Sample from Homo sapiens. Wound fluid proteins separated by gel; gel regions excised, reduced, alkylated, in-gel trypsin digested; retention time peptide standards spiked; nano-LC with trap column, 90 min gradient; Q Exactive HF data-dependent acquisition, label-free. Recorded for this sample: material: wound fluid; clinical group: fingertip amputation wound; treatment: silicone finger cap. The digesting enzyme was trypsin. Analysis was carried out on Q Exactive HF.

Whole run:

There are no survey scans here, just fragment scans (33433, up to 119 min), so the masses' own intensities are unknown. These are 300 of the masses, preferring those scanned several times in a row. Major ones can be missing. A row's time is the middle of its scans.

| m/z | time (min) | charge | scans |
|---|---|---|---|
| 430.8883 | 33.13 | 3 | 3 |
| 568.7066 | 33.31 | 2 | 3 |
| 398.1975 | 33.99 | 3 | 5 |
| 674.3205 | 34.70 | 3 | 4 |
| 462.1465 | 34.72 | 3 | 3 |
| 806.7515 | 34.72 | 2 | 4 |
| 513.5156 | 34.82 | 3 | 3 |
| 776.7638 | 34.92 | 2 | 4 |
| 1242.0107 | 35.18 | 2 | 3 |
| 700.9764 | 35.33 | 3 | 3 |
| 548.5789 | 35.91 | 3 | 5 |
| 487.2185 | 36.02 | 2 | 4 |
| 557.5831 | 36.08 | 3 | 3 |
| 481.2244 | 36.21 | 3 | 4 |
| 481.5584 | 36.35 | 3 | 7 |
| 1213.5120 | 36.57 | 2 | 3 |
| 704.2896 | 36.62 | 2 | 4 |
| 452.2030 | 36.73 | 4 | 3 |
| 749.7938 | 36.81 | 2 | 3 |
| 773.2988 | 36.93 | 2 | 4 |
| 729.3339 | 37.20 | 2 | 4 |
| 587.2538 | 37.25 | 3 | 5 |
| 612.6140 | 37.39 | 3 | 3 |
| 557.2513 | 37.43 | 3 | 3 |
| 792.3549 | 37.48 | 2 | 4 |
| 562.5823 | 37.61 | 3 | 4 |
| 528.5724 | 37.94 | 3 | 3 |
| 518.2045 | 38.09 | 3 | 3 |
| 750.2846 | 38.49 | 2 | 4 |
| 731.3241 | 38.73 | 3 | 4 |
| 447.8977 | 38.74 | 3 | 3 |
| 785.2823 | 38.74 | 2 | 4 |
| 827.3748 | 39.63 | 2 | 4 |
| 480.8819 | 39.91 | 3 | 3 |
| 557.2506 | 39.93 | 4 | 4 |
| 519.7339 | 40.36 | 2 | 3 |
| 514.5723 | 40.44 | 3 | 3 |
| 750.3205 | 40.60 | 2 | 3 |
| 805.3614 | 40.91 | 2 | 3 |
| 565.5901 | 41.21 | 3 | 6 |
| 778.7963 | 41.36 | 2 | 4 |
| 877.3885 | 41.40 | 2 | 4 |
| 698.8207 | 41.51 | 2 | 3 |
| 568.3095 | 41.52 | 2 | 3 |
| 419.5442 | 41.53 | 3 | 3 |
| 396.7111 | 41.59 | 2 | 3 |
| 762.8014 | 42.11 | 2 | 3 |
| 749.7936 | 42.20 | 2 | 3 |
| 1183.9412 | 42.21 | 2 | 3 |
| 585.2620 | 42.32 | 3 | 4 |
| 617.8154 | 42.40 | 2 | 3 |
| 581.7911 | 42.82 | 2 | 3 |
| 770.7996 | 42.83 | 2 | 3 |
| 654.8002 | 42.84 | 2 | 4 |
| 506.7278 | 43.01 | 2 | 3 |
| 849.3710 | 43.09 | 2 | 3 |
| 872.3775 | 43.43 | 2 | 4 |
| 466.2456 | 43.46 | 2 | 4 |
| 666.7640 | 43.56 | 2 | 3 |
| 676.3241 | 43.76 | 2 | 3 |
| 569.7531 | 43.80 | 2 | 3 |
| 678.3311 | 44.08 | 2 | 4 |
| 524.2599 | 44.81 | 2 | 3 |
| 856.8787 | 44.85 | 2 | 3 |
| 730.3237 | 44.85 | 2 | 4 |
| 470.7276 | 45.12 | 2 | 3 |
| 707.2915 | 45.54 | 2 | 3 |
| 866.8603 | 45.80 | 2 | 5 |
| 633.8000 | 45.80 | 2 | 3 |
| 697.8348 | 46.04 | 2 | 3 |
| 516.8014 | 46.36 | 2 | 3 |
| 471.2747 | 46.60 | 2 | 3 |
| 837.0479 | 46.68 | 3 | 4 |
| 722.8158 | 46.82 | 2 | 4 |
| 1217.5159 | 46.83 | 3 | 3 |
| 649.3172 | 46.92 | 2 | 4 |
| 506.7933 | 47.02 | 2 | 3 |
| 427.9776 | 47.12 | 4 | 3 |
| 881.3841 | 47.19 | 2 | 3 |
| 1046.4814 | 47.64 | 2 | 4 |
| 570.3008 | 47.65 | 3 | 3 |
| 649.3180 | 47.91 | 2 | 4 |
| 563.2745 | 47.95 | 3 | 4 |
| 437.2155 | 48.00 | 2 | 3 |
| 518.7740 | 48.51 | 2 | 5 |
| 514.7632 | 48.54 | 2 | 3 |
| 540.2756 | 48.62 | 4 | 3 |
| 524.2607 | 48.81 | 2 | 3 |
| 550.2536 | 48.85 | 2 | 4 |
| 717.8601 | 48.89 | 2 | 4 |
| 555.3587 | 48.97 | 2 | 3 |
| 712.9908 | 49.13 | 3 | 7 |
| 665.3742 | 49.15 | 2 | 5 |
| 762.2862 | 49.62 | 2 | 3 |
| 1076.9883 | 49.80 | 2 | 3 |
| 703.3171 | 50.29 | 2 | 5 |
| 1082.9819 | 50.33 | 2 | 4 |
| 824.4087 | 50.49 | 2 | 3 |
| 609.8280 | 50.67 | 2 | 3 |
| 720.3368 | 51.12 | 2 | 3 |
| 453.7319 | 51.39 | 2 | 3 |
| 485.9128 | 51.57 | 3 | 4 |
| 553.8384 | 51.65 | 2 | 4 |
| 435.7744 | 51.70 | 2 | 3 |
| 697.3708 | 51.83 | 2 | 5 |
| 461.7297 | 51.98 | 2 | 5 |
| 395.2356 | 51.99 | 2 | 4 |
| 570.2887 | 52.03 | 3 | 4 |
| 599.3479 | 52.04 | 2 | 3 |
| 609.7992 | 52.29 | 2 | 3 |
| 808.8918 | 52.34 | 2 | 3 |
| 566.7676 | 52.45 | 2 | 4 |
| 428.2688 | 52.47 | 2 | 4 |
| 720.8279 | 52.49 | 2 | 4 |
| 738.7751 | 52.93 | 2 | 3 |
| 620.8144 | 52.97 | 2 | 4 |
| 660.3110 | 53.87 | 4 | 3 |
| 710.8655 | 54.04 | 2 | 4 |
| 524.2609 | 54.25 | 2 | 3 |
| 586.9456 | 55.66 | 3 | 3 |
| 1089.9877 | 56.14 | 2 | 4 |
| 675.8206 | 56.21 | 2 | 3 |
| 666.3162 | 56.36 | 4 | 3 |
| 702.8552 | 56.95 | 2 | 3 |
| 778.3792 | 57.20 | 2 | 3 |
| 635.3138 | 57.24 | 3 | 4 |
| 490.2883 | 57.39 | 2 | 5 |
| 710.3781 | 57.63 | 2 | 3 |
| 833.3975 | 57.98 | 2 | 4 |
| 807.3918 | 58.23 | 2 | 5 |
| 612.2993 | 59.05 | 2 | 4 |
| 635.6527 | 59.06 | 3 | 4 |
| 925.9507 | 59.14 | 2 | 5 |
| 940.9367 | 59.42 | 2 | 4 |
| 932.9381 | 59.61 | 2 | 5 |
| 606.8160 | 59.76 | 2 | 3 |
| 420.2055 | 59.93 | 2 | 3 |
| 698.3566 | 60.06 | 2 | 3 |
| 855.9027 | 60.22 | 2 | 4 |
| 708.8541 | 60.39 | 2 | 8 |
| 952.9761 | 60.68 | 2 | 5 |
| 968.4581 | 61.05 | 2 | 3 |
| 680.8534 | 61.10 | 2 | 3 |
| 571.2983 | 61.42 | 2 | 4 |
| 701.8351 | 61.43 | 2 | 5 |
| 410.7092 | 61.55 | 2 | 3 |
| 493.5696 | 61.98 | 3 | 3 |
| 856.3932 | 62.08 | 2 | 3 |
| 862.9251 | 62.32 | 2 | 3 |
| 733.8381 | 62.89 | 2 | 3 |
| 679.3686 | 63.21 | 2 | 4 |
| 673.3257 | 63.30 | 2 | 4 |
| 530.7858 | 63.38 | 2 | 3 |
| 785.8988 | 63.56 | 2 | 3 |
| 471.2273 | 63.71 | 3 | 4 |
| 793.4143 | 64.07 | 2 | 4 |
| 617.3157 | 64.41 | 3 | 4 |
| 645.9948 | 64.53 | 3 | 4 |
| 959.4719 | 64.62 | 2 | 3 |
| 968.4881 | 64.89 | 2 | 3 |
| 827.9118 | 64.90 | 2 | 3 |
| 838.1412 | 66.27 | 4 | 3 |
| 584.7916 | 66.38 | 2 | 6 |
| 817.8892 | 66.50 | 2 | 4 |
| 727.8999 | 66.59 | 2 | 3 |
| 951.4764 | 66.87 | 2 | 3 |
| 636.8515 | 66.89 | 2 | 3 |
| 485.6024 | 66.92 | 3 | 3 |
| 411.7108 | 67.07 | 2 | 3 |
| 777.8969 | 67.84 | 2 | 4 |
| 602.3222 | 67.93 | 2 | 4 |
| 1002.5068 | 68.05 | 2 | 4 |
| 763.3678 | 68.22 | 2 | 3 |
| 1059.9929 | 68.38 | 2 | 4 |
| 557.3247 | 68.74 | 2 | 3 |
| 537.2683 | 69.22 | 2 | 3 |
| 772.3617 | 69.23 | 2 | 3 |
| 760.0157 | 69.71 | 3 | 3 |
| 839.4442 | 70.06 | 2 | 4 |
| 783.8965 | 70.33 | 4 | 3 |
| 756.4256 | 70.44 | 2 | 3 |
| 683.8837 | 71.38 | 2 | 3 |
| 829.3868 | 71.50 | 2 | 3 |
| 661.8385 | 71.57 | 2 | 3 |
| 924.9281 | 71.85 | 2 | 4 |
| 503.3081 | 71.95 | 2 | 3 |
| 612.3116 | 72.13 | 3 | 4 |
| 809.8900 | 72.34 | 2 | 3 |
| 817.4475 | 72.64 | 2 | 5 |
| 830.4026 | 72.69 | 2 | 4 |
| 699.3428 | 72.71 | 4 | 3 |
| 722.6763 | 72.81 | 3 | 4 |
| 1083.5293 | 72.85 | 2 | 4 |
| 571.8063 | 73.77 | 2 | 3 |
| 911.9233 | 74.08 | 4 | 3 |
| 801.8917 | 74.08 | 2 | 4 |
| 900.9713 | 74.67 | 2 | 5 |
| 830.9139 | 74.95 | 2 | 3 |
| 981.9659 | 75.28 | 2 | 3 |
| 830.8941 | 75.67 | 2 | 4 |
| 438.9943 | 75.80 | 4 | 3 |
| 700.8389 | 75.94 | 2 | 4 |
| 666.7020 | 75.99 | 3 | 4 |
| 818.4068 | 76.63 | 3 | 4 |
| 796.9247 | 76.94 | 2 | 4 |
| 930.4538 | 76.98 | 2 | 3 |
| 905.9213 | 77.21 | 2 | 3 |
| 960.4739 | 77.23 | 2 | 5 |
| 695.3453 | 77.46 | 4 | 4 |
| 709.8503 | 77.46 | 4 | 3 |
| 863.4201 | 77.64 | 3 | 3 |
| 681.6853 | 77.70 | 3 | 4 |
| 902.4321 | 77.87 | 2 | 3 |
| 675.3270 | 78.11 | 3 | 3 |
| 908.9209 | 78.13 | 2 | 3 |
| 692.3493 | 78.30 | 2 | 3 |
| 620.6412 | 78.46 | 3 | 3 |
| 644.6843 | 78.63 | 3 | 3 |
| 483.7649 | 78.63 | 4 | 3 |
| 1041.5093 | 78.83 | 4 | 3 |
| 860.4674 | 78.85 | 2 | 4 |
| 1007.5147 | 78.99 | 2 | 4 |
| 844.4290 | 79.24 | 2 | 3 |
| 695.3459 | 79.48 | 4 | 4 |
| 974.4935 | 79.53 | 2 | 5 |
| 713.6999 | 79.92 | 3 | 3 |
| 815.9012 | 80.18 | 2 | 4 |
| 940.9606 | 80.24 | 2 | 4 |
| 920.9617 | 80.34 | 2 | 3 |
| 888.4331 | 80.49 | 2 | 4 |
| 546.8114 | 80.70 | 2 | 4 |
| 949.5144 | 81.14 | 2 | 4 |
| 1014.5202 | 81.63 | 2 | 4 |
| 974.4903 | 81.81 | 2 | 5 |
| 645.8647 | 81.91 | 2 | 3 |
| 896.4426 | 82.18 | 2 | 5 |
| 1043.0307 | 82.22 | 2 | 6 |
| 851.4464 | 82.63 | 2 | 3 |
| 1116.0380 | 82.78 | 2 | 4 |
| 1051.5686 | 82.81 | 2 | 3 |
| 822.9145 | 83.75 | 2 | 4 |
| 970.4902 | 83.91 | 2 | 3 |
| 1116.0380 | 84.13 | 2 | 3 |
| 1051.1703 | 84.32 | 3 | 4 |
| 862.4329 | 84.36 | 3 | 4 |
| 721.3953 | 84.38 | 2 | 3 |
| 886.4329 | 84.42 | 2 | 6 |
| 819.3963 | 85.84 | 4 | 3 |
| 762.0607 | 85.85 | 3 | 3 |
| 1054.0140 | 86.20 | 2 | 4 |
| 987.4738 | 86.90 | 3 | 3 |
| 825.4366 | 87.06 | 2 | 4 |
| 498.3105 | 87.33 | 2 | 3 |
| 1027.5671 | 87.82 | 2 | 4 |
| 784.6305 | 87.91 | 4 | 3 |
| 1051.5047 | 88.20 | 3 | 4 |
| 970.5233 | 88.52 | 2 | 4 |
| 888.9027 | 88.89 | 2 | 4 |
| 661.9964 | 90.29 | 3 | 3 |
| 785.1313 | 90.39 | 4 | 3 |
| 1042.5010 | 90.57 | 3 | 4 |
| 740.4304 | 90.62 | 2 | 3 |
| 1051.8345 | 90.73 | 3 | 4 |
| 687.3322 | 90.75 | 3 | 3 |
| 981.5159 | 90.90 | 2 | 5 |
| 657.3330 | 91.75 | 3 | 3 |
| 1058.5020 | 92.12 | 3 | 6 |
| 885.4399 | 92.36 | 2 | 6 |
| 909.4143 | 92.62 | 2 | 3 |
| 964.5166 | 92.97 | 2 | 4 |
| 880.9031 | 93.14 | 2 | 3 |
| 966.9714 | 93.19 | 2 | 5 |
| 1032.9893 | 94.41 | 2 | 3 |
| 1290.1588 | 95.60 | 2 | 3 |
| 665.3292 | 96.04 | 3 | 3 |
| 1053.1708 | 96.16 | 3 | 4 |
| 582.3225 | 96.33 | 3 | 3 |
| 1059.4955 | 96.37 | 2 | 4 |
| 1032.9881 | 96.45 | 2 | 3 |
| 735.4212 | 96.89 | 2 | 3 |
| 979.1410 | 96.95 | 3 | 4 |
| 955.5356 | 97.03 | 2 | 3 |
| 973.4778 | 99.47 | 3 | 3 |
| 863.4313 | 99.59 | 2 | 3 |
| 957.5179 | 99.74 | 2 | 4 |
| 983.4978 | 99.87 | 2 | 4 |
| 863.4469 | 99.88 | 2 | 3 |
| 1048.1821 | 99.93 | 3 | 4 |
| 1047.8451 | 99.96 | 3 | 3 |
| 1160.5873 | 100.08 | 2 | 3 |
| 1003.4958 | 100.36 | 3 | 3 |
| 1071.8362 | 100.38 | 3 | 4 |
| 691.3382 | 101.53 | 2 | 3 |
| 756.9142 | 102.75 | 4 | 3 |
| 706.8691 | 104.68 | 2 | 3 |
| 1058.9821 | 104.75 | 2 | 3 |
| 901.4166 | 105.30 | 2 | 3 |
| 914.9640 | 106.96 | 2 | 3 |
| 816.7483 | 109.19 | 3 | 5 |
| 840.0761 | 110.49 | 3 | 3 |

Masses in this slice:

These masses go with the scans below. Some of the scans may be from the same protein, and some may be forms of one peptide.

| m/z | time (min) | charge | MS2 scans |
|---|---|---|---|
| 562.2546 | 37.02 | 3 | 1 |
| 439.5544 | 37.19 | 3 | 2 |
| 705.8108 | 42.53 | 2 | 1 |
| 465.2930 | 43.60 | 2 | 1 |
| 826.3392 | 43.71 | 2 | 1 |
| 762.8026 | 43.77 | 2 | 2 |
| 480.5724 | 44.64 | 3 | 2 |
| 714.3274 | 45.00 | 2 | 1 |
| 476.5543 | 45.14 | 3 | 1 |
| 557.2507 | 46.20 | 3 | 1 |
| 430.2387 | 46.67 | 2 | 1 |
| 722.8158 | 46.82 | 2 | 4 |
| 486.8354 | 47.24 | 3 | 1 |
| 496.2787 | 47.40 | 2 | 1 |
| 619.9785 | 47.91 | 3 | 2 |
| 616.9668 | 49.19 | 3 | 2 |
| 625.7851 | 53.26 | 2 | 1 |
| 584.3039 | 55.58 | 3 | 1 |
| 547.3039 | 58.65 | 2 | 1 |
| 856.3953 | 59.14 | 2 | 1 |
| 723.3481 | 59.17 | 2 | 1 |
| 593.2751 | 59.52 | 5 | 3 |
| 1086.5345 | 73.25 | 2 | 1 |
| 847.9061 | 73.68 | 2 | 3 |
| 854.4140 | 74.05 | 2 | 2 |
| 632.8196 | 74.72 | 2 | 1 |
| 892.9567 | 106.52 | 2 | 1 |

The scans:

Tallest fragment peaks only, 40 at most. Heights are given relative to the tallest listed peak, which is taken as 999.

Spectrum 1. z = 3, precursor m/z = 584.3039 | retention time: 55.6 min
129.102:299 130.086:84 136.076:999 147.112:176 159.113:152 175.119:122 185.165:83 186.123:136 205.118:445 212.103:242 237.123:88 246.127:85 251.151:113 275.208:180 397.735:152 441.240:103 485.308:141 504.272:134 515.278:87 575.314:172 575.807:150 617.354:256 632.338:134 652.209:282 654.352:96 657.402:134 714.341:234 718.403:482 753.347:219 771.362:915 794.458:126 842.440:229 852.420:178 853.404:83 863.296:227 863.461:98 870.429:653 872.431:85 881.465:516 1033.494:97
Likeliest peptide: (ac)-LRTEGDGVYTLNDKK (moderate, 75%)
Peaks accounted for:
129.102 299 y1-H2O
130.086 84 y1-NH3
136.076 999 imm Y
147.112 176 y1
159.113 152 unassigned
175.119 122 unassigned
185.165 83 unassigned
186.123 136 unassigned
205.118 445 unassigned
212.103 242 unassigned
237.123 88 unassigned
246.127 85 unassigned
251.151 113 unassigned
275.208 180 y2
397.735 152 unassigned
441.240 103 y7(2+)
485.308 141 unassigned
504.272 134 y4
515.278 87 unassigned
575.314 172 unassigned
575.807 150 unassigned
617.354 256 y5
632.338 134 unassigned
652.209 282 unassigned
654.352 96 unassigned
657.402 134 unassigned
714.341 234 b6
718.403 482 y6
753.347 219 b7-H2O
771.362 915 b7
794.458 126 unassigned
842.440 229 a8
852.420 178 b8-H2O
853.404 83 b8-NH3
863.296 227 unassigned
863.461 98 y7-H2O
870.429 653 b8
872.431 85 unassigned
881.465 516 y7
1033.494 97 b9

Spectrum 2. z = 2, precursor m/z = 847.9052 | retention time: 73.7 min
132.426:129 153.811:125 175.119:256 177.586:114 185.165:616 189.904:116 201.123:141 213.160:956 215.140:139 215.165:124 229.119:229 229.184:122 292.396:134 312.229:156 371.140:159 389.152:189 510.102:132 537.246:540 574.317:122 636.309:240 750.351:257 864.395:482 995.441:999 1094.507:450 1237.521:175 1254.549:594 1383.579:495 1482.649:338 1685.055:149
Likeliest peptide: LVVEC(cam)VMNNVTC(cam)TR (very high, 99%)
Peaks accounted for:
132.426 129 unassigned
153.811 125 unassigned
175.119 256 y1
177.586 114 unassigned
185.165 616 a2
189.904 116 unassigned
201.123 141 internal VT
213.160 956 b2
215.140 139 unassigned
215.165 124 unassigned
229.119 229 internal VE
229.184 122 unassigned
292.396 134 unassigned
312.229 156 b3
371.140 159 unassigned
389.152 189 unassigned
510.102 132 unassigned
537.246 540 y4
574.317 122 unassigned
636.309 240 y5
750.351 257 y6
864.395 482 y7
995.441 999 y8
1094.507 450 y9
1237.521 175 y10-NH3
1254.549 594 y10
1383.579 495 y11
1482.649 338 y12
1685.055 149 unassigned

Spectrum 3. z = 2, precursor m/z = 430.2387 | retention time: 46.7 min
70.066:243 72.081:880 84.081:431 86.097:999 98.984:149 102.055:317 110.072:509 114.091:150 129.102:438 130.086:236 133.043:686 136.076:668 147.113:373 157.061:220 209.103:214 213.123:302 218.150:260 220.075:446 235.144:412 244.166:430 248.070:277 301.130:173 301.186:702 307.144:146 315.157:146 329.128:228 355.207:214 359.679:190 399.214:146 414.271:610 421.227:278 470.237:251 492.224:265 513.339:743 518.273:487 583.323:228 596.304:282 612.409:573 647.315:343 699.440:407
Likeliest peptide: C(cam)SVVLGPK (very high, 99%)
Peaks accounted for:
70.066 243 imm P
72.081 880 imm V
84.081 431 imm K-NH3
86.097 999 imm L/I
98.984 149 unassigned
102.055 317 unassigned
110.072 509 unassigned
114.091 150 unassigned
129.102 438 y1-H2O
130.086 236 y1-NH3
133.043 686 a1
136.076 668 unassigned
147.113 373 y1
157.061 220 unassigned
209.103 214 unassigned
213.123 302 unassigned
218.150 260 unassigned
220.075 446 a2
235.144 412 unassigned
244.166 430 y2
248.070 277 b2
301.130 173 unassigned
301.186 702 y3
307.144 146 unassigned
315.157 146 unassigned
329.128 228 b3-H2O
355.207 214 unassigned
359.679 190 unassigned
399.214 146 unassigned
414.271 610 y4
421.227 278 unassigned
470.237 251 unassigned
492.224 265 unassigned
513.339 743 y5
518.273 487 unassigned
583.323 228 unassigned
596.304 282 unassigned
612.409 573 y6
647.315 343 unassigned
699.440 407 y7

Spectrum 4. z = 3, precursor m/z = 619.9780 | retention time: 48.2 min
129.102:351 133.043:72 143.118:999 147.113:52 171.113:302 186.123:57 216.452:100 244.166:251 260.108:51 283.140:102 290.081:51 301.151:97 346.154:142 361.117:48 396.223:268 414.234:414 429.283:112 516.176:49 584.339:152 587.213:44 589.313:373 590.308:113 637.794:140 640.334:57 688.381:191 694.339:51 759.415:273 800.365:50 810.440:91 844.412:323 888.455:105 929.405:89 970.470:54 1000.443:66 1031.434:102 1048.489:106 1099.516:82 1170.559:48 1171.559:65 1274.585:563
Likeliest peptide: AVGDKLPEC(cam)EAVC(cam)GKPK (very high, 99%)
Peaks accounted for:
129.102 351 y1-H2O
133.043 72 imm C(cam)
143.118 999 a2
147.113 52 y1
171.113 302 b2
186.123 57 internal GK
216.452 100 unassigned
244.166 251 y2
260.108 51 internal VC(cam)
283.140 102 unassigned
290.081 51 internal EC(cam)
301.151 97 internal GDK
346.154 142 internal C(cam)GK
361.117 48 internal C(cam)EA
396.223 268 unassigned
414.234 414 internal GDKL
429.283 112 y4
516.176 49 internal PEC(cam)E
584.339 152 b6
587.213 44 internal PEC(cam)EA
589.313 373 y5
590.308 113 unassigned
637.794 140 y11(2+)
640.334 57 unassigned
688.381 191 y6
694.339 51 y12(2+)
759.415 273 y7
800.365 50 unassigned
810.440 91 b8
844.412 323 y15(2+)
888.455 105 y8
929.405 89 unassigned
970.470 54 b9
1000.443 66 unassigned
1031.434 102 unassigned
1048.489 106 y9
1099.516 82 b10
1170.559 48 b11
1171.559 65 b11+i
1274.585 563 y11

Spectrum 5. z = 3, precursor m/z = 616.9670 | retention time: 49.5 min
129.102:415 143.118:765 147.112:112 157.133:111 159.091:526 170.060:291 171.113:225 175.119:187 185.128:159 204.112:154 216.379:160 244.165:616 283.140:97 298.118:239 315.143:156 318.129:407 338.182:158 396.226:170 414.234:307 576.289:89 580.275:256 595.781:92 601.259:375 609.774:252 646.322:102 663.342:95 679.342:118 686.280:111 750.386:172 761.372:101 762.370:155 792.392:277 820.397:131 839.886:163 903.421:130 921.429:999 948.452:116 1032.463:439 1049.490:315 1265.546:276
Likeliest peptide: AVGDKLPEC(cam)EAVC(triox)GKPK (low, 40%)
Peaks accounted for:
129.102 415 y1-H2O
143.118 765 a2
147.112 112 y1
157.133 111 unassigned
159.091 526 unassigned
170.060 291 unassigned
171.113 225 b2
175.119 187 unassigned
185.128 159 unassigned
204.112 154 unassigned
216.379 160 unassigned
244.165 616 y2
283.140 97 unassigned
298.118 239 unassigned
315.143 156 unassigned
318.129 407 unassigned
338.182 158 unassigned
396.226 170 unassigned
414.234 307 internal GDKL
576.289 89 unassigned
580.275 256 y5
595.781 92 unassigned
601.259 375 unassigned
609.774 252 unassigned
646.322 102 unassigned
663.342 95 unassigned
679.342 118 y6
686.280 111 internal PEC(cam)EAV
750.386 172 y7
761.372 101 unassigned
762.370 155 unassigned
792.392 277 unassigned
820.397 131 unassigned
839.886 163 y15(2+)
903.421 130 unassigned
921.429 999 unassigned
948.452 116 unassigned
1032.463 439 unassigned
1049.490 315 unassigned
1265.546 276 y11

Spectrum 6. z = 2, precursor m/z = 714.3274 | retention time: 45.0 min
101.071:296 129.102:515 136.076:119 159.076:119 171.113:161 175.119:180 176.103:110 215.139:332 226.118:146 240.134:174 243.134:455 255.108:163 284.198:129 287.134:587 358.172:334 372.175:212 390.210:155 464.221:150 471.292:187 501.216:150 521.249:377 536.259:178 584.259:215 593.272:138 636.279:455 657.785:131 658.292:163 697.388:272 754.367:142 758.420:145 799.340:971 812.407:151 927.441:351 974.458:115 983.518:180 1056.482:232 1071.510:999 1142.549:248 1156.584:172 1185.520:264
Likeliest peptide: LEEEKYDMSGAR (very high, 99%)
Peaks accounted for:
101.071 296 unassigned
129.102 515 unassigned
136.076 119 imm Y
159.076 119 unassigned
171.113 161 unassigned
175.119 180 y1
176.103 110 unassigned
215.139 332 a2
226.118 146 unassigned
240.134 174 unassigned
243.134 455 b2
255.108 163 unassigned
284.198 129 unassigned
287.134 587 unassigned
358.172 334 unassigned
372.175 212 b3
390.210 155 y4
464.221 150 y8(2+)
471.292 187 unassigned
501.216 150 b4
521.249 377 y5
536.259 178 unassigned
584.259 215 y10-H2O(2+)
593.272 138 unassigned
636.279 455 y6
657.785 131 y11(2+)
658.292 163 y11(2+)+i
697.388 272 unassigned
754.367 142 unassigned
758.420 145 unassigned
799.340 971 y7
812.407 151 unassigned
927.441 351 y8
974.458 115 unassigned
983.518 180 unassigned
1056.482 232 y9
1071.510 999 unassigned
1142.549 248 unassigned
1156.584 172 unassigned
1185.520 264 y10

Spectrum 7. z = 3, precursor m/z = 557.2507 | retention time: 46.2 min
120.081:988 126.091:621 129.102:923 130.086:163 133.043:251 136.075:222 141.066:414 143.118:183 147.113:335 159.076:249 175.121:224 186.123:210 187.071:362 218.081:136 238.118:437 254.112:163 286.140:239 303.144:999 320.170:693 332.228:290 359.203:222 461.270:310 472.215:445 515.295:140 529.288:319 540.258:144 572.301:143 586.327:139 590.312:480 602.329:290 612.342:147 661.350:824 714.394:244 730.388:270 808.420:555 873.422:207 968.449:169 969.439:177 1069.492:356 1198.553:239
Likeliest peptide: ADDK(ac)ETC(cam)FAEEGKK (low, 45%); or (ac)-ADDKETC(cam)FAEEGKK (low, 45%)
Fragments explained for the first candidate:
120.081 988 imm F
126.091 621 imm K(ac)-NH3
129.102 923 y1-H2O
130.086 163 y1-NH3
133.043 251 imm C(cam)
136.075 222 unassigned
141.066 414 unassigned
143.118 183 imm K(ac)
147.113 335 y1
159.076 249 a2
175.121 224 unassigned
186.123 210 unassigned
187.071 362 b2
218.081 136 unassigned
238.118 437 unassigned
254.112 163 unassigned
286.140 239 unassigned
303.144 999 unassigned
320.170 693 unassigned
332.228 290 y3
359.203 222 unassigned
461.270 310 y4
472.215 445 unassigned
515.295 140 unassigned
529.288 319 unassigned
540.258 144 unassigned
572.301 143 y5-H2O
586.327 139 unassigned
590.312 480 y5
602.329 290 unassigned
612.342 147 unassigned
661.350 824 y6
714.394 244 unassigned
730.388 270 unassigned
808.420 555 y7
873.422 207 unassigned
968.449 169 y8
969.439 177 unassigned
1069.492 356 y9
1198.553 239 unassigned

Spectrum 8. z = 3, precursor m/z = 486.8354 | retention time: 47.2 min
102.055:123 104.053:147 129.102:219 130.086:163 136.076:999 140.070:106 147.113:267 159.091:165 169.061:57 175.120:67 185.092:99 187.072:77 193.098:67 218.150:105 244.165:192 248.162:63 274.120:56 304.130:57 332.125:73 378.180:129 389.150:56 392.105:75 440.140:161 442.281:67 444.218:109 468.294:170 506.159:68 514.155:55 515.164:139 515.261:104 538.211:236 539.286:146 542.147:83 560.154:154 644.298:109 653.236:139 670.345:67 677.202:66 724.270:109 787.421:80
Likeliest peptide: ETYGEMADC(cam)C(cam)AK, carrying an aluminium ion in place of three protons (+23.958 Da) at an undetermined site (high, 90%)
Peaks accounted for:
102.055 123 a1
104.053 147 imm M
129.102 219 y1-H2O
130.086 163 y1-NH3
136.076 999 imm Y
140.070 106 unassigned
147.113 267 y1
159.091 165 unassigned
169.061 57 internal GE-H2O
175.120 67 unassigned
185.092 99 unassigned
187.072 77 internal GE
193.098 67 unassigned
218.150 105 y2
244.165 192 unassigned
248.162 63 unassigned
274.120 56 unassigned
304.130 57 unassigned
332.125 73 internal EMA
378.180 129 y3
389.150 56 internal GEMA
392.105 75 internal C(cam)C(cam)A
440.140 161 y7(2+)
442.281 67 unassigned
444.218 109 unassigned
468.294 170 unassigned
506.159 68 unassigned
514.155 55 unassigned
515.164 139 unassigned
515.261 104 unassigned
538.211 236 y4
539.286 146 unassigned
542.147 83 unassigned
560.154 154 unassigned
644.298 109 unassigned
653.236 139 unassigned
670.345 67 unassigned
677.202 66 y5
724.270 109 unassigned
787.421 80 unassigned

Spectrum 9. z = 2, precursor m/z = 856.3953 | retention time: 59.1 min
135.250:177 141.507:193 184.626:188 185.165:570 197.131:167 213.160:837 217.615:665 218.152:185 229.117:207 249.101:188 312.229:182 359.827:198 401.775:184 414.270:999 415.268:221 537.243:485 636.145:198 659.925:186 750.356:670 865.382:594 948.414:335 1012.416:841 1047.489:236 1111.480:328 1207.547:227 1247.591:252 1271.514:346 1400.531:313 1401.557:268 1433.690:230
Relative to scan 2, the neutral mass is about 16.98 Da heavier. The peaks in common include that scan's b2, b3, y4 and y6. Moved by the same mass: scan 2's y8 to 1012.416, y9 to 1111.480, y10 to 1271.514.
Likeliest peptide: LVVEC(cam)VM(ox)N(deam)NVTC(cam)TR (very high, 98%)
Peaks accounted for:
135.250 177 unassigned
141.507 193 unassigned
184.626 188 unassigned
185.165 570 a2
197.131 167 unassigned
213.160 837 b2
217.615 665 unassigned
218.152 185 unassigned
229.117 207 internal VE
249.101 188 unassigned
312.229 182 b3
359.827 198 unassigned
401.775 184 unassigned
414.270 999 unassigned
415.268 221 unassigned
537.243 485 y4
636.145 198 unassigned
659.925 186 unassigned
750.356 670 y6
865.382 594 y7
948.414 335 y8-CH4SO
1012.416 841 y8
1047.489 236 y9-CH4SO
1111.480 328 y9
1207.547 227 unassigned
1247.591 252 unassigned
1271.514 346 y10
1400.531 313 unassigned
1401.557 268 unassigned
1433.690 230 unassigned

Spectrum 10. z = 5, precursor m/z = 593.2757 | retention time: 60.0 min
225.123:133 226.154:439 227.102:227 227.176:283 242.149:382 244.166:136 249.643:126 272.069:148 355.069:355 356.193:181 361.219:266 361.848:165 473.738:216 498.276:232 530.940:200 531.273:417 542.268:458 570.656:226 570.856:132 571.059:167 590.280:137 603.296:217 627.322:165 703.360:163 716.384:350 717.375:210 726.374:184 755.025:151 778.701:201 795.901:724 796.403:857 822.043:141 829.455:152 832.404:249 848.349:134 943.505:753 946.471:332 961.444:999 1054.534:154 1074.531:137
Likeliest peptide: LPEC(cam)EADDGC(cam)PKPPEIAHGYVEHSVR (high, 90%)
Peaks accounted for:
225.123 133 unassigned
226.154 439 unassigned
227.102 227 unassigned
227.176 283 unassigned
242.149 382 unassigned
244.166 136 unassigned
249.643 126 y4(2+)
272.069 148 unassigned
355.069 355 unassigned
356.193 181 unassigned
361.219 266 y3
361.848 165 y9(3+)
473.738 216 y8(2+)
498.276 232 y4
530.940 200 y14(3+)
531.273 417 unassigned
542.268 458 y9(2+)
570.656 226 y25(5+)
570.856 132 y25(5+)+i
571.059 167 y25(5+)+2i
590.280 137 unassigned
603.296 217 unassigned
627.322 165 y5
703.360 163 unassigned
716.384 350 unassigned
717.375 210 unassigned
726.374 184 unassigned
755.025 151 y20(3+)
778.701 201 y21(3+)
795.901 724 y14(2+)
796.403 857 y14(2+)+i
822.043 141 unassigned
829.455 152 unassigned
832.404 249 unassigned
848.349 134 b15(2+)
943.505 753 unassigned
946.471 332 y8
961.444 999 unassigned
1054.534 154 unassigned
1074.531 137 y19(2+)
Likely interfering peptide: IQNILTEEPK/2 at m/z 592.83, with 242.149 b2, 244.166 y2, 356.193 b3, 603.296 y5, 716.384 y6, 943.505 y8

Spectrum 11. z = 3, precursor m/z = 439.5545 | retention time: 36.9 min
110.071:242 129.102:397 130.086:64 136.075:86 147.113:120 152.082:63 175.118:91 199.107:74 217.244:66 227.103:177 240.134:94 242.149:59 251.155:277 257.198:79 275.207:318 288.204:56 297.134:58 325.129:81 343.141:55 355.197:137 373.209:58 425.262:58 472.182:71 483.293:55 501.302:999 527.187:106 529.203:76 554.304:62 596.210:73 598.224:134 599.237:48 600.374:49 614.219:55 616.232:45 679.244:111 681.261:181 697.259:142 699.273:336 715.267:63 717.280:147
Likeliest peptide: (ac)-HYEGSTVPEKK (high, 85%)
Peaks accounted for:
110.071 242 imm H
129.102 397 y1-H2O
130.086 64 y1-NH3
136.075 86 imm Y
147.113 120 y1
152.082 63 a1
175.118 91 unassigned
199.107 74 internal PE-CO
217.244 66 unassigned
227.103 177 internal PE
240.134 94 unassigned
242.149 59 y4-H2O(2+)
251.155 277 y4(2+)
257.198 79 y2-H2O
275.207 318 y2
288.204 56 unassigned
297.134 58 unassigned
325.129 81 b2-H2O
343.141 55 b2
355.197 137 internal PEK
373.209 58 unassigned
425.262 58 unassigned
472.182 71 b3
483.293 55 y4-H2O
501.302 999 y4
527.187 106 unassigned
529.203 76 b4
554.304 62 unassigned
596.210 73 unassigned
598.224 134 b5-H2O
599.237 48 unassigned
600.374 49 y5
614.219 55 unassigned
616.232 45 b5
679.244 111 unassigned
681.261 181 unassigned
697.259 142 unassigned
699.273 336 b6-H2O
715.267 63 unassigned
717.280 147 b6

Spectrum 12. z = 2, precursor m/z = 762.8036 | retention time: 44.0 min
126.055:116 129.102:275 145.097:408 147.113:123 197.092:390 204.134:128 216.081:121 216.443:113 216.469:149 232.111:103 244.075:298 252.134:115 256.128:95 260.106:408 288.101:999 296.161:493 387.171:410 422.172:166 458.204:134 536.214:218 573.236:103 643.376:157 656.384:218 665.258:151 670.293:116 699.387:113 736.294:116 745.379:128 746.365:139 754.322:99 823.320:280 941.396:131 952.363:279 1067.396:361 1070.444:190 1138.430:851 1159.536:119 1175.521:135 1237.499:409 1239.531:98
Likeliest peptide: (+26)-TC(cam)VADESAENC(cam)DK (high, 85%)
Peaks accounted for:
126.055 116 unassigned
129.102 275 y1-H2O
145.097 408 unassigned
147.113 123 y1
197.092 390 unassigned
204.134 128 unassigned
216.081 121 unassigned
216.443 113 unassigned
216.469 149 unassigned
232.111 103 unassigned
244.075 298 unassigned
252.134 115 unassigned
256.128 95 unassigned
260.106 408 a2
288.101 999 b2
296.161 493 unassigned
387.171 410 b3
422.172 166 y3
458.204 134 b4
536.214 218 y4
573.236 103 b5
643.376 157 unassigned
656.384 218 unassigned
665.258 151 y5
670.293 116 unassigned
699.387 113 unassigned
736.294 116 y6
745.379 128 unassigned
746.365 139 unassigned
754.322 99 unassigned
823.320 280 y7
941.396 131 unassigned
952.363 279 y8
1067.396 361 y9
1070.444 190 unassigned
1138.430 851 y10
1159.536 119 unassigned
1175.521 135 unassigned
1237.499 409 y11
1239.531 98 unassigned

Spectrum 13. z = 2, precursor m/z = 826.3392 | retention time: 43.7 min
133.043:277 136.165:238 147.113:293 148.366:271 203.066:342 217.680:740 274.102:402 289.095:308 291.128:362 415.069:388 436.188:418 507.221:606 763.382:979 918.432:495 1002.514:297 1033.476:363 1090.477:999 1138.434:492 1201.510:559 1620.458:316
Likeliest peptide: SDAC(cam)QGDSGGPLAC(cam)EK (very high, 99%)
Peaks accounted for:
133.043 277 imm C(cam)
136.165 238 unassigned
147.113 293 y1
148.366 271 unassigned
203.066 342 b2
217.680 740 unassigned
274.102 402 b3
289.095 308 internal C(cam)Q
291.128 362 unassigned
415.069 388 unassigned
436.188 418 y3
507.221 606 y4
763.382 979 unassigned
918.432 495 y9
1002.514 297 unassigned
1033.476 363 unassigned
1090.477 999 y11
1138.434 492 unassigned
1201.510 559 y12-NH3
1620.458 316 unassigned

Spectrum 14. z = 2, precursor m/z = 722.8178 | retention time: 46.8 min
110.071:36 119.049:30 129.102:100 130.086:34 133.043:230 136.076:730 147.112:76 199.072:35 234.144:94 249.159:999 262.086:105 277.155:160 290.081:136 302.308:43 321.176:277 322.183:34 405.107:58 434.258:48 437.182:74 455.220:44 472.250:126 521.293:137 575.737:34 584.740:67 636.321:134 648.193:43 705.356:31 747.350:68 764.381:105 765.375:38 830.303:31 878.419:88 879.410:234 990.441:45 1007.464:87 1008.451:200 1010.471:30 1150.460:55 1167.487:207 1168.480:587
Likeliest peptide: YIC(cam)EN(deam)QDSISSK (high, 95%)
Peaks accounted for:
110.071 36 unassigned
119.049 30 unassigned
129.102 100 y1-H2O
130.086 34 y1-NH3
133.043 230 imm C(cam)
136.076 730 imm Y
147.112 76 y1
199.072 35 unassigned
234.144 94 y2
249.159 999 a2
262.086 105 internal C(cam)E-CO
277.155 160 b2
290.081 136 internal C(cam)E
302.308 43 unassigned
321.176 277 y3
322.183 34 unassigned
405.107 58 internal C(cam)EN(deam)
434.258 48 y4
437.182 74 b3
455.220 44 unassigned
472.250 126 unassigned
521.293 137 y5
575.737 34 y10-H2O(2+)
584.740 67 y10(2+)
636.321 134 y6
648.193 43 unassigned
705.356 31 unassigned
747.350 68 y7-NH3
764.381 105 y7
765.375 38 unassigned
830.303 31 unassigned
878.419 88 unassigned
879.410 234 y8
990.441 45 y9-H2O
1007.464 87 unassigned
1008.451 200 y9
1010.471 30 unassigned
1150.460 55 y10-H2O
1167.487 207 unassigned
1168.480 587 y10

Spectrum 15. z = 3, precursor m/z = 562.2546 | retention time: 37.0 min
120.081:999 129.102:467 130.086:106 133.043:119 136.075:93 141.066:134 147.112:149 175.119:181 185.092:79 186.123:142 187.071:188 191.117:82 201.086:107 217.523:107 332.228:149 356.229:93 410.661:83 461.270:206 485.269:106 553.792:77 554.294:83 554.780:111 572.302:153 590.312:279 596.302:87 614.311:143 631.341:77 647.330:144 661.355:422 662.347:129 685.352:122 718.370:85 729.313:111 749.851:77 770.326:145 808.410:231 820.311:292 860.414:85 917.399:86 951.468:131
Likeliest peptide: ADDK(cam)ETC(cam)FAEEGKK (low, 45%); or ADDKE(cam)TC(cam)FAEEGKK (very low, 10%); or ADD(cam)KETC(cam)FAEEGKK (very low, 10%)
Fragments explained for the first candidate:
120.081 999 imm F
129.102 467 y1-H2O
130.086 106 y1-NH3
133.043 119 imm C(cam)
136.075 93 unassigned
141.066 134 unassigned
147.112 149 y1
175.119 181 unassigned
185.092 79 unassigned
186.123 142 internal GK
187.071 188 b2
191.117 82 unassigned
201.086 107 internal AE
217.523 107 unassigned
332.228 149 y3
356.229 93 unassigned
410.661 83 unassigned
461.270 206 y4
485.269 106 unassigned
553.792 77 unassigned
554.294 83 unassigned
554.780 111 unassigned
572.302 153 y5-H2O
590.312 279 y5
596.302 87 unassigned
614.311 143 unassigned
631.341 77 unassigned
647.330 144 unassigned
661.355 422 y6
662.347 129 unassigned
685.352 122 unassigned
718.370 85 unassigned
729.313 111 unassigned
749.851 77 y12(2+)
770.326 145 unassigned
808.410 231 y7
820.311 292 unassigned
860.414 85 unassigned
917.399 86 unassigned
951.468 131 unassigned

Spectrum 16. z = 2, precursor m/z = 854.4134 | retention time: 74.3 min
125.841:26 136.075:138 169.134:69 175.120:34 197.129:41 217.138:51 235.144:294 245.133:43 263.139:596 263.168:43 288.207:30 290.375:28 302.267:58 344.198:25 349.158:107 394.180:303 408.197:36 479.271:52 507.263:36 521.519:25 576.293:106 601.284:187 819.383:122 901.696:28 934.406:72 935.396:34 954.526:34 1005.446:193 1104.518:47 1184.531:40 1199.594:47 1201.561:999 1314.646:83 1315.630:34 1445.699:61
Likeliest peptide: YVMLPVADQDQC(cam)IR (very high, 99%)
Peaks accounted for:
125.841 26 unassigned
136.075 138 imm Y
169.134 69 internal PV-CO
175.120 34 y1
197.129 41 internal PV
217.138 51 internal ML-CO
235.144 294 a2
245.133 43 internal ML
263.139 596 b2
263.168 43 unassigned
288.207 30 y2
290.375 28 unassigned
302.267 58 unassigned
344.198 25 internal VML
349.158 107 unassigned
394.180 303 b3
408.197 36 unassigned
479.271 52 a4
507.263 36 b4
521.519 25 unassigned
576.293 106 y4
601.284 187 y10(2+)
819.383 122 y6
901.696 28 unassigned
934.406 72 y7
935.396 34 unassigned
954.526 34 unassigned
1005.446 193 y8
1104.518 47 y9
1184.531 40 y10-NH3
1199.594 47 unassigned
1201.561 999 y10
1314.646 83 y11
1315.630 34 unassigned
1445.699 61 y12

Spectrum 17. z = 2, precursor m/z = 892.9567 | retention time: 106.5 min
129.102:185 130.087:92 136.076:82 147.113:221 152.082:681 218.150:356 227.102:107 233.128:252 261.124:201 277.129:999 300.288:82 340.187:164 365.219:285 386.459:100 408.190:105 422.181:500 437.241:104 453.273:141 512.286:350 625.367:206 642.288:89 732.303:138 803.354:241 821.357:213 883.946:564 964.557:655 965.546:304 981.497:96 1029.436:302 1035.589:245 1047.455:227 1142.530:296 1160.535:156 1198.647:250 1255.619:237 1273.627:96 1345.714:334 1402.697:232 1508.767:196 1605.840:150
Likeliest peptide: (ac)-HPYFYAPELLFFAK (low, 50%)
Peaks accounted for:
129.102 185 y1-H2O
130.087 92 y1-NH3
136.076 82 imm Y
147.113 221 y1
152.082 681 a1
218.150 356 y2
227.102 107 internal PE
233.128 252 internal PY-CO
261.124 201 internal PY
277.129 999 b2
300.288 82 unassigned
340.187 164 internal PEL
365.219 285 y3
386.459 100 unassigned
408.190 105 internal PYF
422.181 500 b3-H2O
437.241 104 unassigned
453.273 141 internal PELL
512.286 350 y4
625.367 206 y5
642.288 89 internal PYFYA
732.303 138 b5-H2O
803.354 241 b6-H2O
821.357 213 b6
883.946 564 precursor-H2O(2+)
964.557 655 y8
965.546 304 unassigned
981.497 96 unassigned
1029.436 302 b8-H2O
1035.589 245 y9
1047.455 227 b8
1142.530 296 b9-H2O
1160.535 156 b9
1198.647 250 y10
1255.619 237 b10-H2O
1273.627 96 b10
1345.714 334 y11
1402.697 232 b11-H2O
1508.767 196 y12
1605.840 150 y13

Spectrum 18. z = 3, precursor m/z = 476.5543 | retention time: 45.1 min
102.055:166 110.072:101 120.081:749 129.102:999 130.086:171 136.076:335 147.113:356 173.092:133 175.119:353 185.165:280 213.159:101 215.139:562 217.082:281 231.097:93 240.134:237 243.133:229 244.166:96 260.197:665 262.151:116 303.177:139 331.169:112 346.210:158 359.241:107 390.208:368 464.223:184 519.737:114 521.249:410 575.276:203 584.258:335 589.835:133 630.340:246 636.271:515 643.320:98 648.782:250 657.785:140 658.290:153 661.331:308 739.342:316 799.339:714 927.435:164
The same neutral mass as scan 6, at another charge and at about the same time. Recurring here: that scan's y1, y4, y5, y6, y7, y8, y8(2+) and y11(2+).
Likeliest peptide: LEEEKYDMSGAR (very high, 99%)
Peaks accounted for:
102.055 166 imm E
110.072 101 unassigned
120.081 749 unassigned
129.102 999 unassigned
130.086 171 unassigned
136.076 335 imm Y
147.113 356 unassigned
173.092 133 unassigned
175.119 353 y1
185.165 280 unassigned
213.159 101 unassigned
215.139 562 a2
217.082 281 unassigned
231.097 93 unassigned
240.134 237 unassigned
243.133 229 b2
244.166 96 unassigned
260.197 665 unassigned
262.151 116 unassigned
303.177 139 y3
331.169 112 unassigned
346.210 158 unassigned
359.241 107 unassigned
390.208 368 y4
464.223 184 y8(2+)
519.737 114 y9-H2O(2+)
521.249 410 y5
575.276 203 unassigned
584.258 335 y10-H2O(2+)
589.835 133 unassigned
630.340 246 unassigned
636.271 515 y6
643.320 98 unassigned
648.782 250 y11-H2O(2+)
657.785 140 y11(2+)
658.290 153 y11(2+)+i
661.331 308 unassigned
739.342 316 unassigned
799.339 714 y7
927.435 164 y8

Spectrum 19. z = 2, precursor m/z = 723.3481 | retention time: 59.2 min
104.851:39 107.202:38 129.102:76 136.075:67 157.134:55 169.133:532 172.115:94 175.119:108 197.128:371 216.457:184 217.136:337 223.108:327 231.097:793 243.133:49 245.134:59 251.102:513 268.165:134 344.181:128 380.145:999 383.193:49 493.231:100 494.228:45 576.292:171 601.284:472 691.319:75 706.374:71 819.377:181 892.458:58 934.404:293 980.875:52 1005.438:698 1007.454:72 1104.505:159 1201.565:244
Relative to scan 16, this peptide measures about 262.13 Da lighter. Shared peaks include that scan's y1, y4, y6, y7, y8, y9, y10 and y10(2+). Shifted by that mass: that scan's b4 to 245.134 (b2 here).
Likeliest peptide: MLPVADQDQC(cam)IR (very high, 99%)
Peaks accounted for:
104.851 39 unassigned
107.202 38 unassigned
129.102 76 unassigned
136.075 67 unassigned
157.134 55 unassigned
169.133 532 unassigned
172.115 94 unassigned
175.119 108 y1
197.128 371 unassigned
216.457 184 unassigned
217.136 337 a2
223.108 327 unassigned
231.097 793 unassigned
243.133 49 unassigned
245.134 59 b2
251.102 513 unassigned
268.165 134 internal PVA
344.181 128 unassigned
380.145 999 unassigned
383.193 49 internal PVAD
493.231 100 unassigned
494.228 45 unassigned
576.292 171 y4
601.284 472 y10(2+)
691.319 75 y5
706.374 71 unassigned
819.377 181 y6
892.458 58 unassigned
934.404 293 y7
980.875 52 unassigned
1005.438 698 y8
1007.454 72 unassigned
1104.505 159 y9
1201.565 244 y10

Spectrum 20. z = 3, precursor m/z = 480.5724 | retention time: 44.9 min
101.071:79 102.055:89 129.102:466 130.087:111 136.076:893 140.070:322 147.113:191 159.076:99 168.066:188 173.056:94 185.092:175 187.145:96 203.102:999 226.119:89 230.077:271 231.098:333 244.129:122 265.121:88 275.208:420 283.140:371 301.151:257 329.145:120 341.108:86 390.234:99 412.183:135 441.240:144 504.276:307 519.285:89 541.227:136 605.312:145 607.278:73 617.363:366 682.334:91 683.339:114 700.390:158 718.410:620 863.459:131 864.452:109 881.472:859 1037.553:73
Likeliest peptide: TEGDGVYTLNDKK (very high, 99%)
Peaks accounted for:
101.071 79 unassigned
102.055 89 imm E
129.102 466 y1-H2O
130.087 111 y1-NH3
136.076 893 imm Y
140.070 322 unassigned
147.113 191 y1
159.076 99 unassigned
168.066 188 unassigned
173.056 94 internal GD
185.092 175 unassigned
187.145 96 unassigned
203.102 999 a2
226.119 89 unassigned
230.077 271 internal ND
231.098 333 b2
244.129 122 y4-NH3(2+)
265.121 88 unassigned
275.208 420 y2
283.140 371 unassigned
301.151 257 unassigned
329.145 120 internal GDGV
341.108 86 unassigned
390.234 99 y3
412.183 135 unassigned
441.240 144 y7(2+)
504.276 307 y4
519.285 89 y9(2+)
541.227 136 b6-H2O
605.312 145 y11(2+)
607.278 73 unassigned
617.363 366 y5
682.334 91 unassigned
683.339 114 unassigned
700.390 158 unassigned
718.410 620 y6
863.459 131 y7-H2O
864.452 109 y7-NH3
881.472 859 y7
1037.553 73 y9

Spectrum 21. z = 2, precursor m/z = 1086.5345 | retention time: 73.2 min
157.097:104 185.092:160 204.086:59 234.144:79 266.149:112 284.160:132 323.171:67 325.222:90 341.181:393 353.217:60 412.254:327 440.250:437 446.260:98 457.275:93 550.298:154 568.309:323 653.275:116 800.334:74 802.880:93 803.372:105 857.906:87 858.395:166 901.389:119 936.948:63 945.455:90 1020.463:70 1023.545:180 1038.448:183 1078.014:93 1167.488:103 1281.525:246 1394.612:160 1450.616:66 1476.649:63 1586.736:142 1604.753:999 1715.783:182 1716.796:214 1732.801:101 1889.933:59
Likeliest peptide: SPVGVQPILNEHTFC(cam)AGMSK (very high, 99%)
Peaks accounted for:
157.097 104 a2
185.092 160 b2
204.086 59 unassigned
234.144 79 y2
266.149 112 b3-H2O
284.160 132 b3
323.171 67 b4-H2O
325.222 90 unassigned
341.181 393 b4
353.217 60 internal PVGV
412.254 327 a5
440.250 437 b5
446.260 98 unassigned
457.275 93 unassigned
550.298 154 b6-H2O
568.309 323 b6
653.275 116 y6
800.334 74 y7
802.880 93 y14(2+)
803.372 105 unassigned
857.906 87 y15-H2O(2+)
858.395 166 y15-NH3(2+)
901.389 119 y8
936.948 63 unassigned
945.455 90 unassigned
1020.463 70 unassigned
1023.545 180 unassigned
1038.448 183 y9
1078.014 93 precursor-NH3(2+)
1167.488 103 y10
1281.525 246 y11
1394.612 160 y12
1450.616 66 unassigned
1476.649 63 unassigned
1586.736 142 y14-H2O
1604.753 999 y14
1715.783 182 y15-NH3
1716.796 214 y15-NH3+i
1732.801 101 y15
1889.933 59 unassigned

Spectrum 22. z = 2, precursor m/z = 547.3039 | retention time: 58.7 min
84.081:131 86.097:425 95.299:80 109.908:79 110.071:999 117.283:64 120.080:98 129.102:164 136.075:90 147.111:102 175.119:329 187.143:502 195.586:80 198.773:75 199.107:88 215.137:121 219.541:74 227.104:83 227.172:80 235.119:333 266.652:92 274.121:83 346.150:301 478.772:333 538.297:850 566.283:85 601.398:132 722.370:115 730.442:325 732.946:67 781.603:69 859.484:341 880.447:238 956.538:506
Likeliest peptide: HPEELSLLR (very high, 99%)
Peaks accounted for:
84.081 131 unassigned
86.097 425 imm L/I
95.299 80 unassigned
109.908 79 unassigned
110.071 999 imm H
117.283 64 unassigned
120.080 98 unassigned
129.102 164 unassigned
136.075 90 unassigned
147.111 102 unassigned
175.119 329 y1
187.143 502 unassigned
195.586 80 unassigned
198.773 75 unassigned
199.107 88 internal PE-CO
215.137 121 unassigned
219.541 74 unassigned
227.104 83 internal PE
227.172 80 unassigned
235.119 333 b2
266.652 92 unassigned
274.121 83 unassigned
346.150 301 b3-H2O
478.772 333 y8(2+)
538.297 850 precursor-H2O(2+)
566.283 85 unassigned
601.398 132 y5
722.370 115 unassigned
730.442 325 y6
732.946 67 unassigned
781.603 69 unassigned
859.484 341 y7
880.447 238 unassigned
956.538 506 y8

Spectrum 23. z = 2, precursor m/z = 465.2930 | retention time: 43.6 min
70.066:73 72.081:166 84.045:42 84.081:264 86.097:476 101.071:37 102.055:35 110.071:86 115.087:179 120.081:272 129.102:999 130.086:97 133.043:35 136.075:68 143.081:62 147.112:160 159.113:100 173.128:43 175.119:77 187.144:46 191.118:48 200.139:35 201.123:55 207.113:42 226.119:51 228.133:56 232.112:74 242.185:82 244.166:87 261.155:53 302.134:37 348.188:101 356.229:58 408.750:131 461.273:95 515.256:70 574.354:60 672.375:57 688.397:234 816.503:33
Likeliest peptide: IKNILSNK (very high, 99%)
Peaks accounted for:
70.066 73 unassigned
72.081 166 unassigned
84.045 42 unassigned
84.081 264 imm K-NH3
86.097 476 imm L/I
101.071 37 unassigned
102.055 35 unassigned
110.071 86 unassigned
115.087 179 unassigned
120.081 272 unassigned
129.102 999 y1-H2O
130.086 97 y1-NH3
133.043 35 unassigned
136.075 68 unassigned
143.081 62 unassigned
147.112 160 y1
159.113 100 unassigned
173.128 43 unassigned
175.119 77 unassigned
187.144 46 unassigned
191.118 48 unassigned
200.139 35 unassigned
201.123 55 unassigned
207.113 42 unassigned
226.119 51 unassigned
228.133 56 unassigned
232.112 74 unassigned
242.185 82 b2
244.166 87 unassigned
261.155 53 y2
302.134 37 unassigned
348.188 101 y3
356.229 58 b3
408.750 131 y7(2+)
461.273 95 y4
515.256 70 unassigned
574.354 60 y5
672.375 57 unassigned
688.397 234 y6
816.503 33 y7

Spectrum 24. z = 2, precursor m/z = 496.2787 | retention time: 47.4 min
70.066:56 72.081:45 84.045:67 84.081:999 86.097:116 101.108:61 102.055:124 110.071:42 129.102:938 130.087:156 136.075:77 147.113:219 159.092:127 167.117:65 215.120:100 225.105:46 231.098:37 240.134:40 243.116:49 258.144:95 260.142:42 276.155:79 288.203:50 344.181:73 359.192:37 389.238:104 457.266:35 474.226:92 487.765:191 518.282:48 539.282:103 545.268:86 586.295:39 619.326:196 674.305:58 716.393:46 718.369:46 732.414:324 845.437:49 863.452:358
Likeliest peptide: KDM(ox)VILEK (moderate, 80%)
Peaks accounted for:
70.066 56 unassigned
72.081 45 imm V
84.045 67 imm E-H2O
84.081 999 imm K-NH3
86.097 116 imm L/I
101.108 61 a1
102.055 124 imm E
110.071 42 unassigned
129.102 938 y1-H2O
130.087 156 y1-NH3
136.075 77 unassigned
147.113 219 y1
159.092 127 unassigned
167.117 65 unassigned
215.120 100 unassigned
225.105 46 unassigned
231.098 37 unassigned
240.134 40 unassigned
243.116 49 unassigned
258.144 95 y2-H2O
260.142 42 unassigned
276.155 79 y2
288.203 50 unassigned
344.181 73 unassigned
359.192 37 unassigned
389.238 104 y3
457.266 35 unassigned
474.226 92 unassigned
487.765 191 precursor-NH3(2+)
518.282 48 unassigned
539.282 103 unassigned
545.268 86 unassigned
586.295 39 b5-NH3
619.326 196 unassigned
674.305 58 unassigned
716.393 46 b6
718.369 46 unassigned
732.414 324 unassigned
845.437 49 b7
863.452 358 y7

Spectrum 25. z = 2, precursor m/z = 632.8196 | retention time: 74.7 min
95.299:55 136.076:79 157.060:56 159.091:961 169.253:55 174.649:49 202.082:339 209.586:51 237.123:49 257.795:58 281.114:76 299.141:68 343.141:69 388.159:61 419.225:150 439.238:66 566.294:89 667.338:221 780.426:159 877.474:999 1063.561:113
Likeliest peptide: GSGPRSSM(ox)KVDK (low, 60%); or NC(cam)IPLDTYLR (very low, 10%)
Fragments explained for the first candidate:
95.299 55 unassigned
136.076 79 unassigned
157.060 56 unassigned
159.091 961 unassigned
169.253 55 unassigned
174.649 49 unassigned
202.082 339 b3
209.586 51 unassigned
237.123 49 unassigned
257.795 58 unassigned
281.114 76 unassigned
299.141 68 b4
343.141 69 unassigned
388.159 61 unassigned
419.225 150 unassigned
439.238 66 unassigned
566.294 89 unassigned
667.338 221 unassigned
780.426 159 unassigned
877.474 999 unassigned
1063.561 113 y9

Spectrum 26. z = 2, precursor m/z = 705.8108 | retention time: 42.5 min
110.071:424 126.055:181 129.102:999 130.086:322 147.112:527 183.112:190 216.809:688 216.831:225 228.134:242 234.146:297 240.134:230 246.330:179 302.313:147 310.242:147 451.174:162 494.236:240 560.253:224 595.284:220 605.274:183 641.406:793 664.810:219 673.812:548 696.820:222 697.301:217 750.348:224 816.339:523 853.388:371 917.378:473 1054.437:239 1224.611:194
Likeliest peptide: LNEHTFC(cam)AGM(ox)SK (very high, 99%)
Peaks accounted for:
110.071 424 imm H
126.055 181 unassigned
129.102 999 y1-H2O
130.086 322 y1-NH3
147.112 527 y1
183.112 190 unassigned
216.809 688 unassigned
216.831 225 unassigned
228.134 242 b2
234.146 297 y2
240.134 230 unassigned
246.330 179 unassigned
302.313 147 unassigned
310.242 147 unassigned
451.174 162 unassigned
494.236 240 b4
560.253 224 unassigned
595.284 220 b5
605.274 183 y6-CH4SO
641.406 793 unassigned
664.810 219 unassigned
673.812 548 precursor-CH4SO(2+)
696.820 222 unassigned
697.301 217 precursor-NH3(2+)
750.348 224 unassigned
816.339 523 y7
853.388 371 y8-CH4SO
917.378 473 y8
1054.437 239 y9
1224.611 194 unassigned

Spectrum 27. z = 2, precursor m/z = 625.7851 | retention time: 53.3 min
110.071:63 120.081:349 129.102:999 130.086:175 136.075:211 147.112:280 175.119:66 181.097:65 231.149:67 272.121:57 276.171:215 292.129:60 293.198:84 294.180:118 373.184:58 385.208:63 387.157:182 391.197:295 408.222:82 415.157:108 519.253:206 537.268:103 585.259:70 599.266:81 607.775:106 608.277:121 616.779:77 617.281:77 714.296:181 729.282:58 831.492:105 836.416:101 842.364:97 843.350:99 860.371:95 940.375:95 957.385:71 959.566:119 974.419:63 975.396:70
Likeliest peptide: FKDLGEENFK and an aluminium ion in place of three protons (+23.958 Da), position not fixed by the fragments (high, 90%)
Peaks accounted for:
110.071 63 unassigned
120.081 349 imm F
129.102 999 y1-H2O
130.086 175 y1-NH3
136.075 211 unassigned
147.112 280 y1
175.119 66 unassigned
181.097 65 unassigned
231.149 67 unassigned
272.121 57 unassigned
276.171 215 b2
292.129 60 unassigned
293.198 84 unassigned
294.180 118 y2
373.184 58 unassigned
385.208 63 unassigned
387.157 182 a3
391.197 295 y3-NH3
408.222 82 y3
415.157 108 b3
519.253 206 y4-H2O
537.268 103 y4
585.259 70 b5
599.266 81 unassigned
607.775 106 unassigned
608.277 121 unassigned
616.779 77 precursor-H2O(2+)
617.281 77 precursor-NH3(2+)
714.296 181 b6
729.282 58 unassigned
831.492 105 unassigned
836.416 101 y7
842.364 97 unassigned
843.350 99 b7
860.371 95 unassigned
940.375 95 b8-NH3
957.385 71 b8
959.566 119 unassigned
974.419 63 unassigned
975.396 70 y8

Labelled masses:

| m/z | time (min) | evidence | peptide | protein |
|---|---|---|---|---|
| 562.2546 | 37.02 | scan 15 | ADDK(cam)ETC(cam)FAEEGKK (only a guess) | ALB, if the peptide is right |
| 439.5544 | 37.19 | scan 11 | (ac)-HYEGSTVPEKK | HP |
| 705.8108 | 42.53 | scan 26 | LNEHTFC(cam)AGM(ox)SK | HP |
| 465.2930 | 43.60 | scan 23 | IKNILSNK | PADI4 |
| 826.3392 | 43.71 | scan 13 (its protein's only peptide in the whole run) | SDAC(cam)QGDSGGPLAC(cam)EK | HGFAC (rests on one peptide) |
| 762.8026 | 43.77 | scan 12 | (+26)-TC(cam)VADESAENC(cam)DK | ALB |
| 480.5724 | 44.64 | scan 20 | TEGDGVYTLNDKK | HP (or a close relative) |
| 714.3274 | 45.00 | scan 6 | LEEEKYDMSGAR | CASP14 |
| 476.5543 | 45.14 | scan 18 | LEEEKYDMSGAR | CASP14 |
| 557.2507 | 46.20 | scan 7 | ADDK(ac)ETC(cam)FAEEGKK (site uncertain) | ALB |
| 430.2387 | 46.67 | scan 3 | C(cam)SVVLGPK | PADI4 |
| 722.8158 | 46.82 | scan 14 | YIC(cam)EN(deam)QDSISSK | ALB |
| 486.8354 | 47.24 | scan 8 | ETYGEMADC(cam)C(cam)AK plus an aluminium ion in place of three protons (+23.958 Da), site not determined | ALB |
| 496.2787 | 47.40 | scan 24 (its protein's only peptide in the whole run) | KDM(ox)VILEK (uncertain) | CCDC90B, if the peptide is right (rests on one peptide) |
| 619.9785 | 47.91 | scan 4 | AVGDKLPEC(cam)EAVC(cam)GKPK | HP (or a close relative) |
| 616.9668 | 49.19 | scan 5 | AVGDKLPEC(cam)EAVC(triox)GKPK (only a guess) | HP (or a close relative), if the peptide is right |
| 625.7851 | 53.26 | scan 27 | FKDLGEENFK and an aluminium ion in place of three protons (+23.958 Da), position not fixed by the fragments | ALB |
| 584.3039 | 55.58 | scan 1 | (ac)-LRTEGDGVYTLNDKK (uncertain) | HP (or a close relative), if the peptide is right |
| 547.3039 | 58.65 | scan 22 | HPEELSLLR | FERMT3 |
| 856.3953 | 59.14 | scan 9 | LVVEC(cam)VM(ox)N(deam)NVTC(cam)TR | FABP5 |
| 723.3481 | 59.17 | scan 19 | MLPVADQDQC(cam)IR | HP |
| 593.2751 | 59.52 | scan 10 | LPEC(cam)EADDGC(cam)PKPPEIAHGYVEHSVR | HP |
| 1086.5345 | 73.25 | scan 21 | SPVGVQPILNEHTFC(cam)AGMSK | HP |
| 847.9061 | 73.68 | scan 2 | LVVEC(cam)VMNNVTC(cam)TR | FABP5 |
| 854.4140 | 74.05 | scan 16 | YVMLPVADQDQC(cam)IR | HP |
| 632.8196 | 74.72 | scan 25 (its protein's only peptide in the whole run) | GSGPRSSM(ox)KVDK (uncertain) | ZCCHC14, if the peptide is right (rests on one peptide) |
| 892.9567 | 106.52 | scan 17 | (ac)-HPYFYAPELLFFAK (uncertain) | ALB, if the peptide is right |

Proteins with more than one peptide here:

- Scans 3 and 23: 2 peptides of Protein-arginine deiminase type-4 (PADI4, Q9UM07). These scans cover residues 225-232 and 526-533 of its 663 residues.
- Scans 4, 10, 11, 16, 19, 20, 21 and 26: 8 peptides of Haptoglobin (HP, P00738). These scans cover residues 60-72, 83-108, 137-153, 298-322 and 326-345 of its 406 residues. 2 of the peptides could also come from a close relative. Scans 1 and 5 may belong here too.
- Scans 7, 8, 12, 14 and 27: 5 peptides of Albumin (ALB, P02768). These scans cover residues 35-44, 76-88, 106-117, 287-298 and 585-598 of its 609 residues. Scans 15 and 17 may belong here too.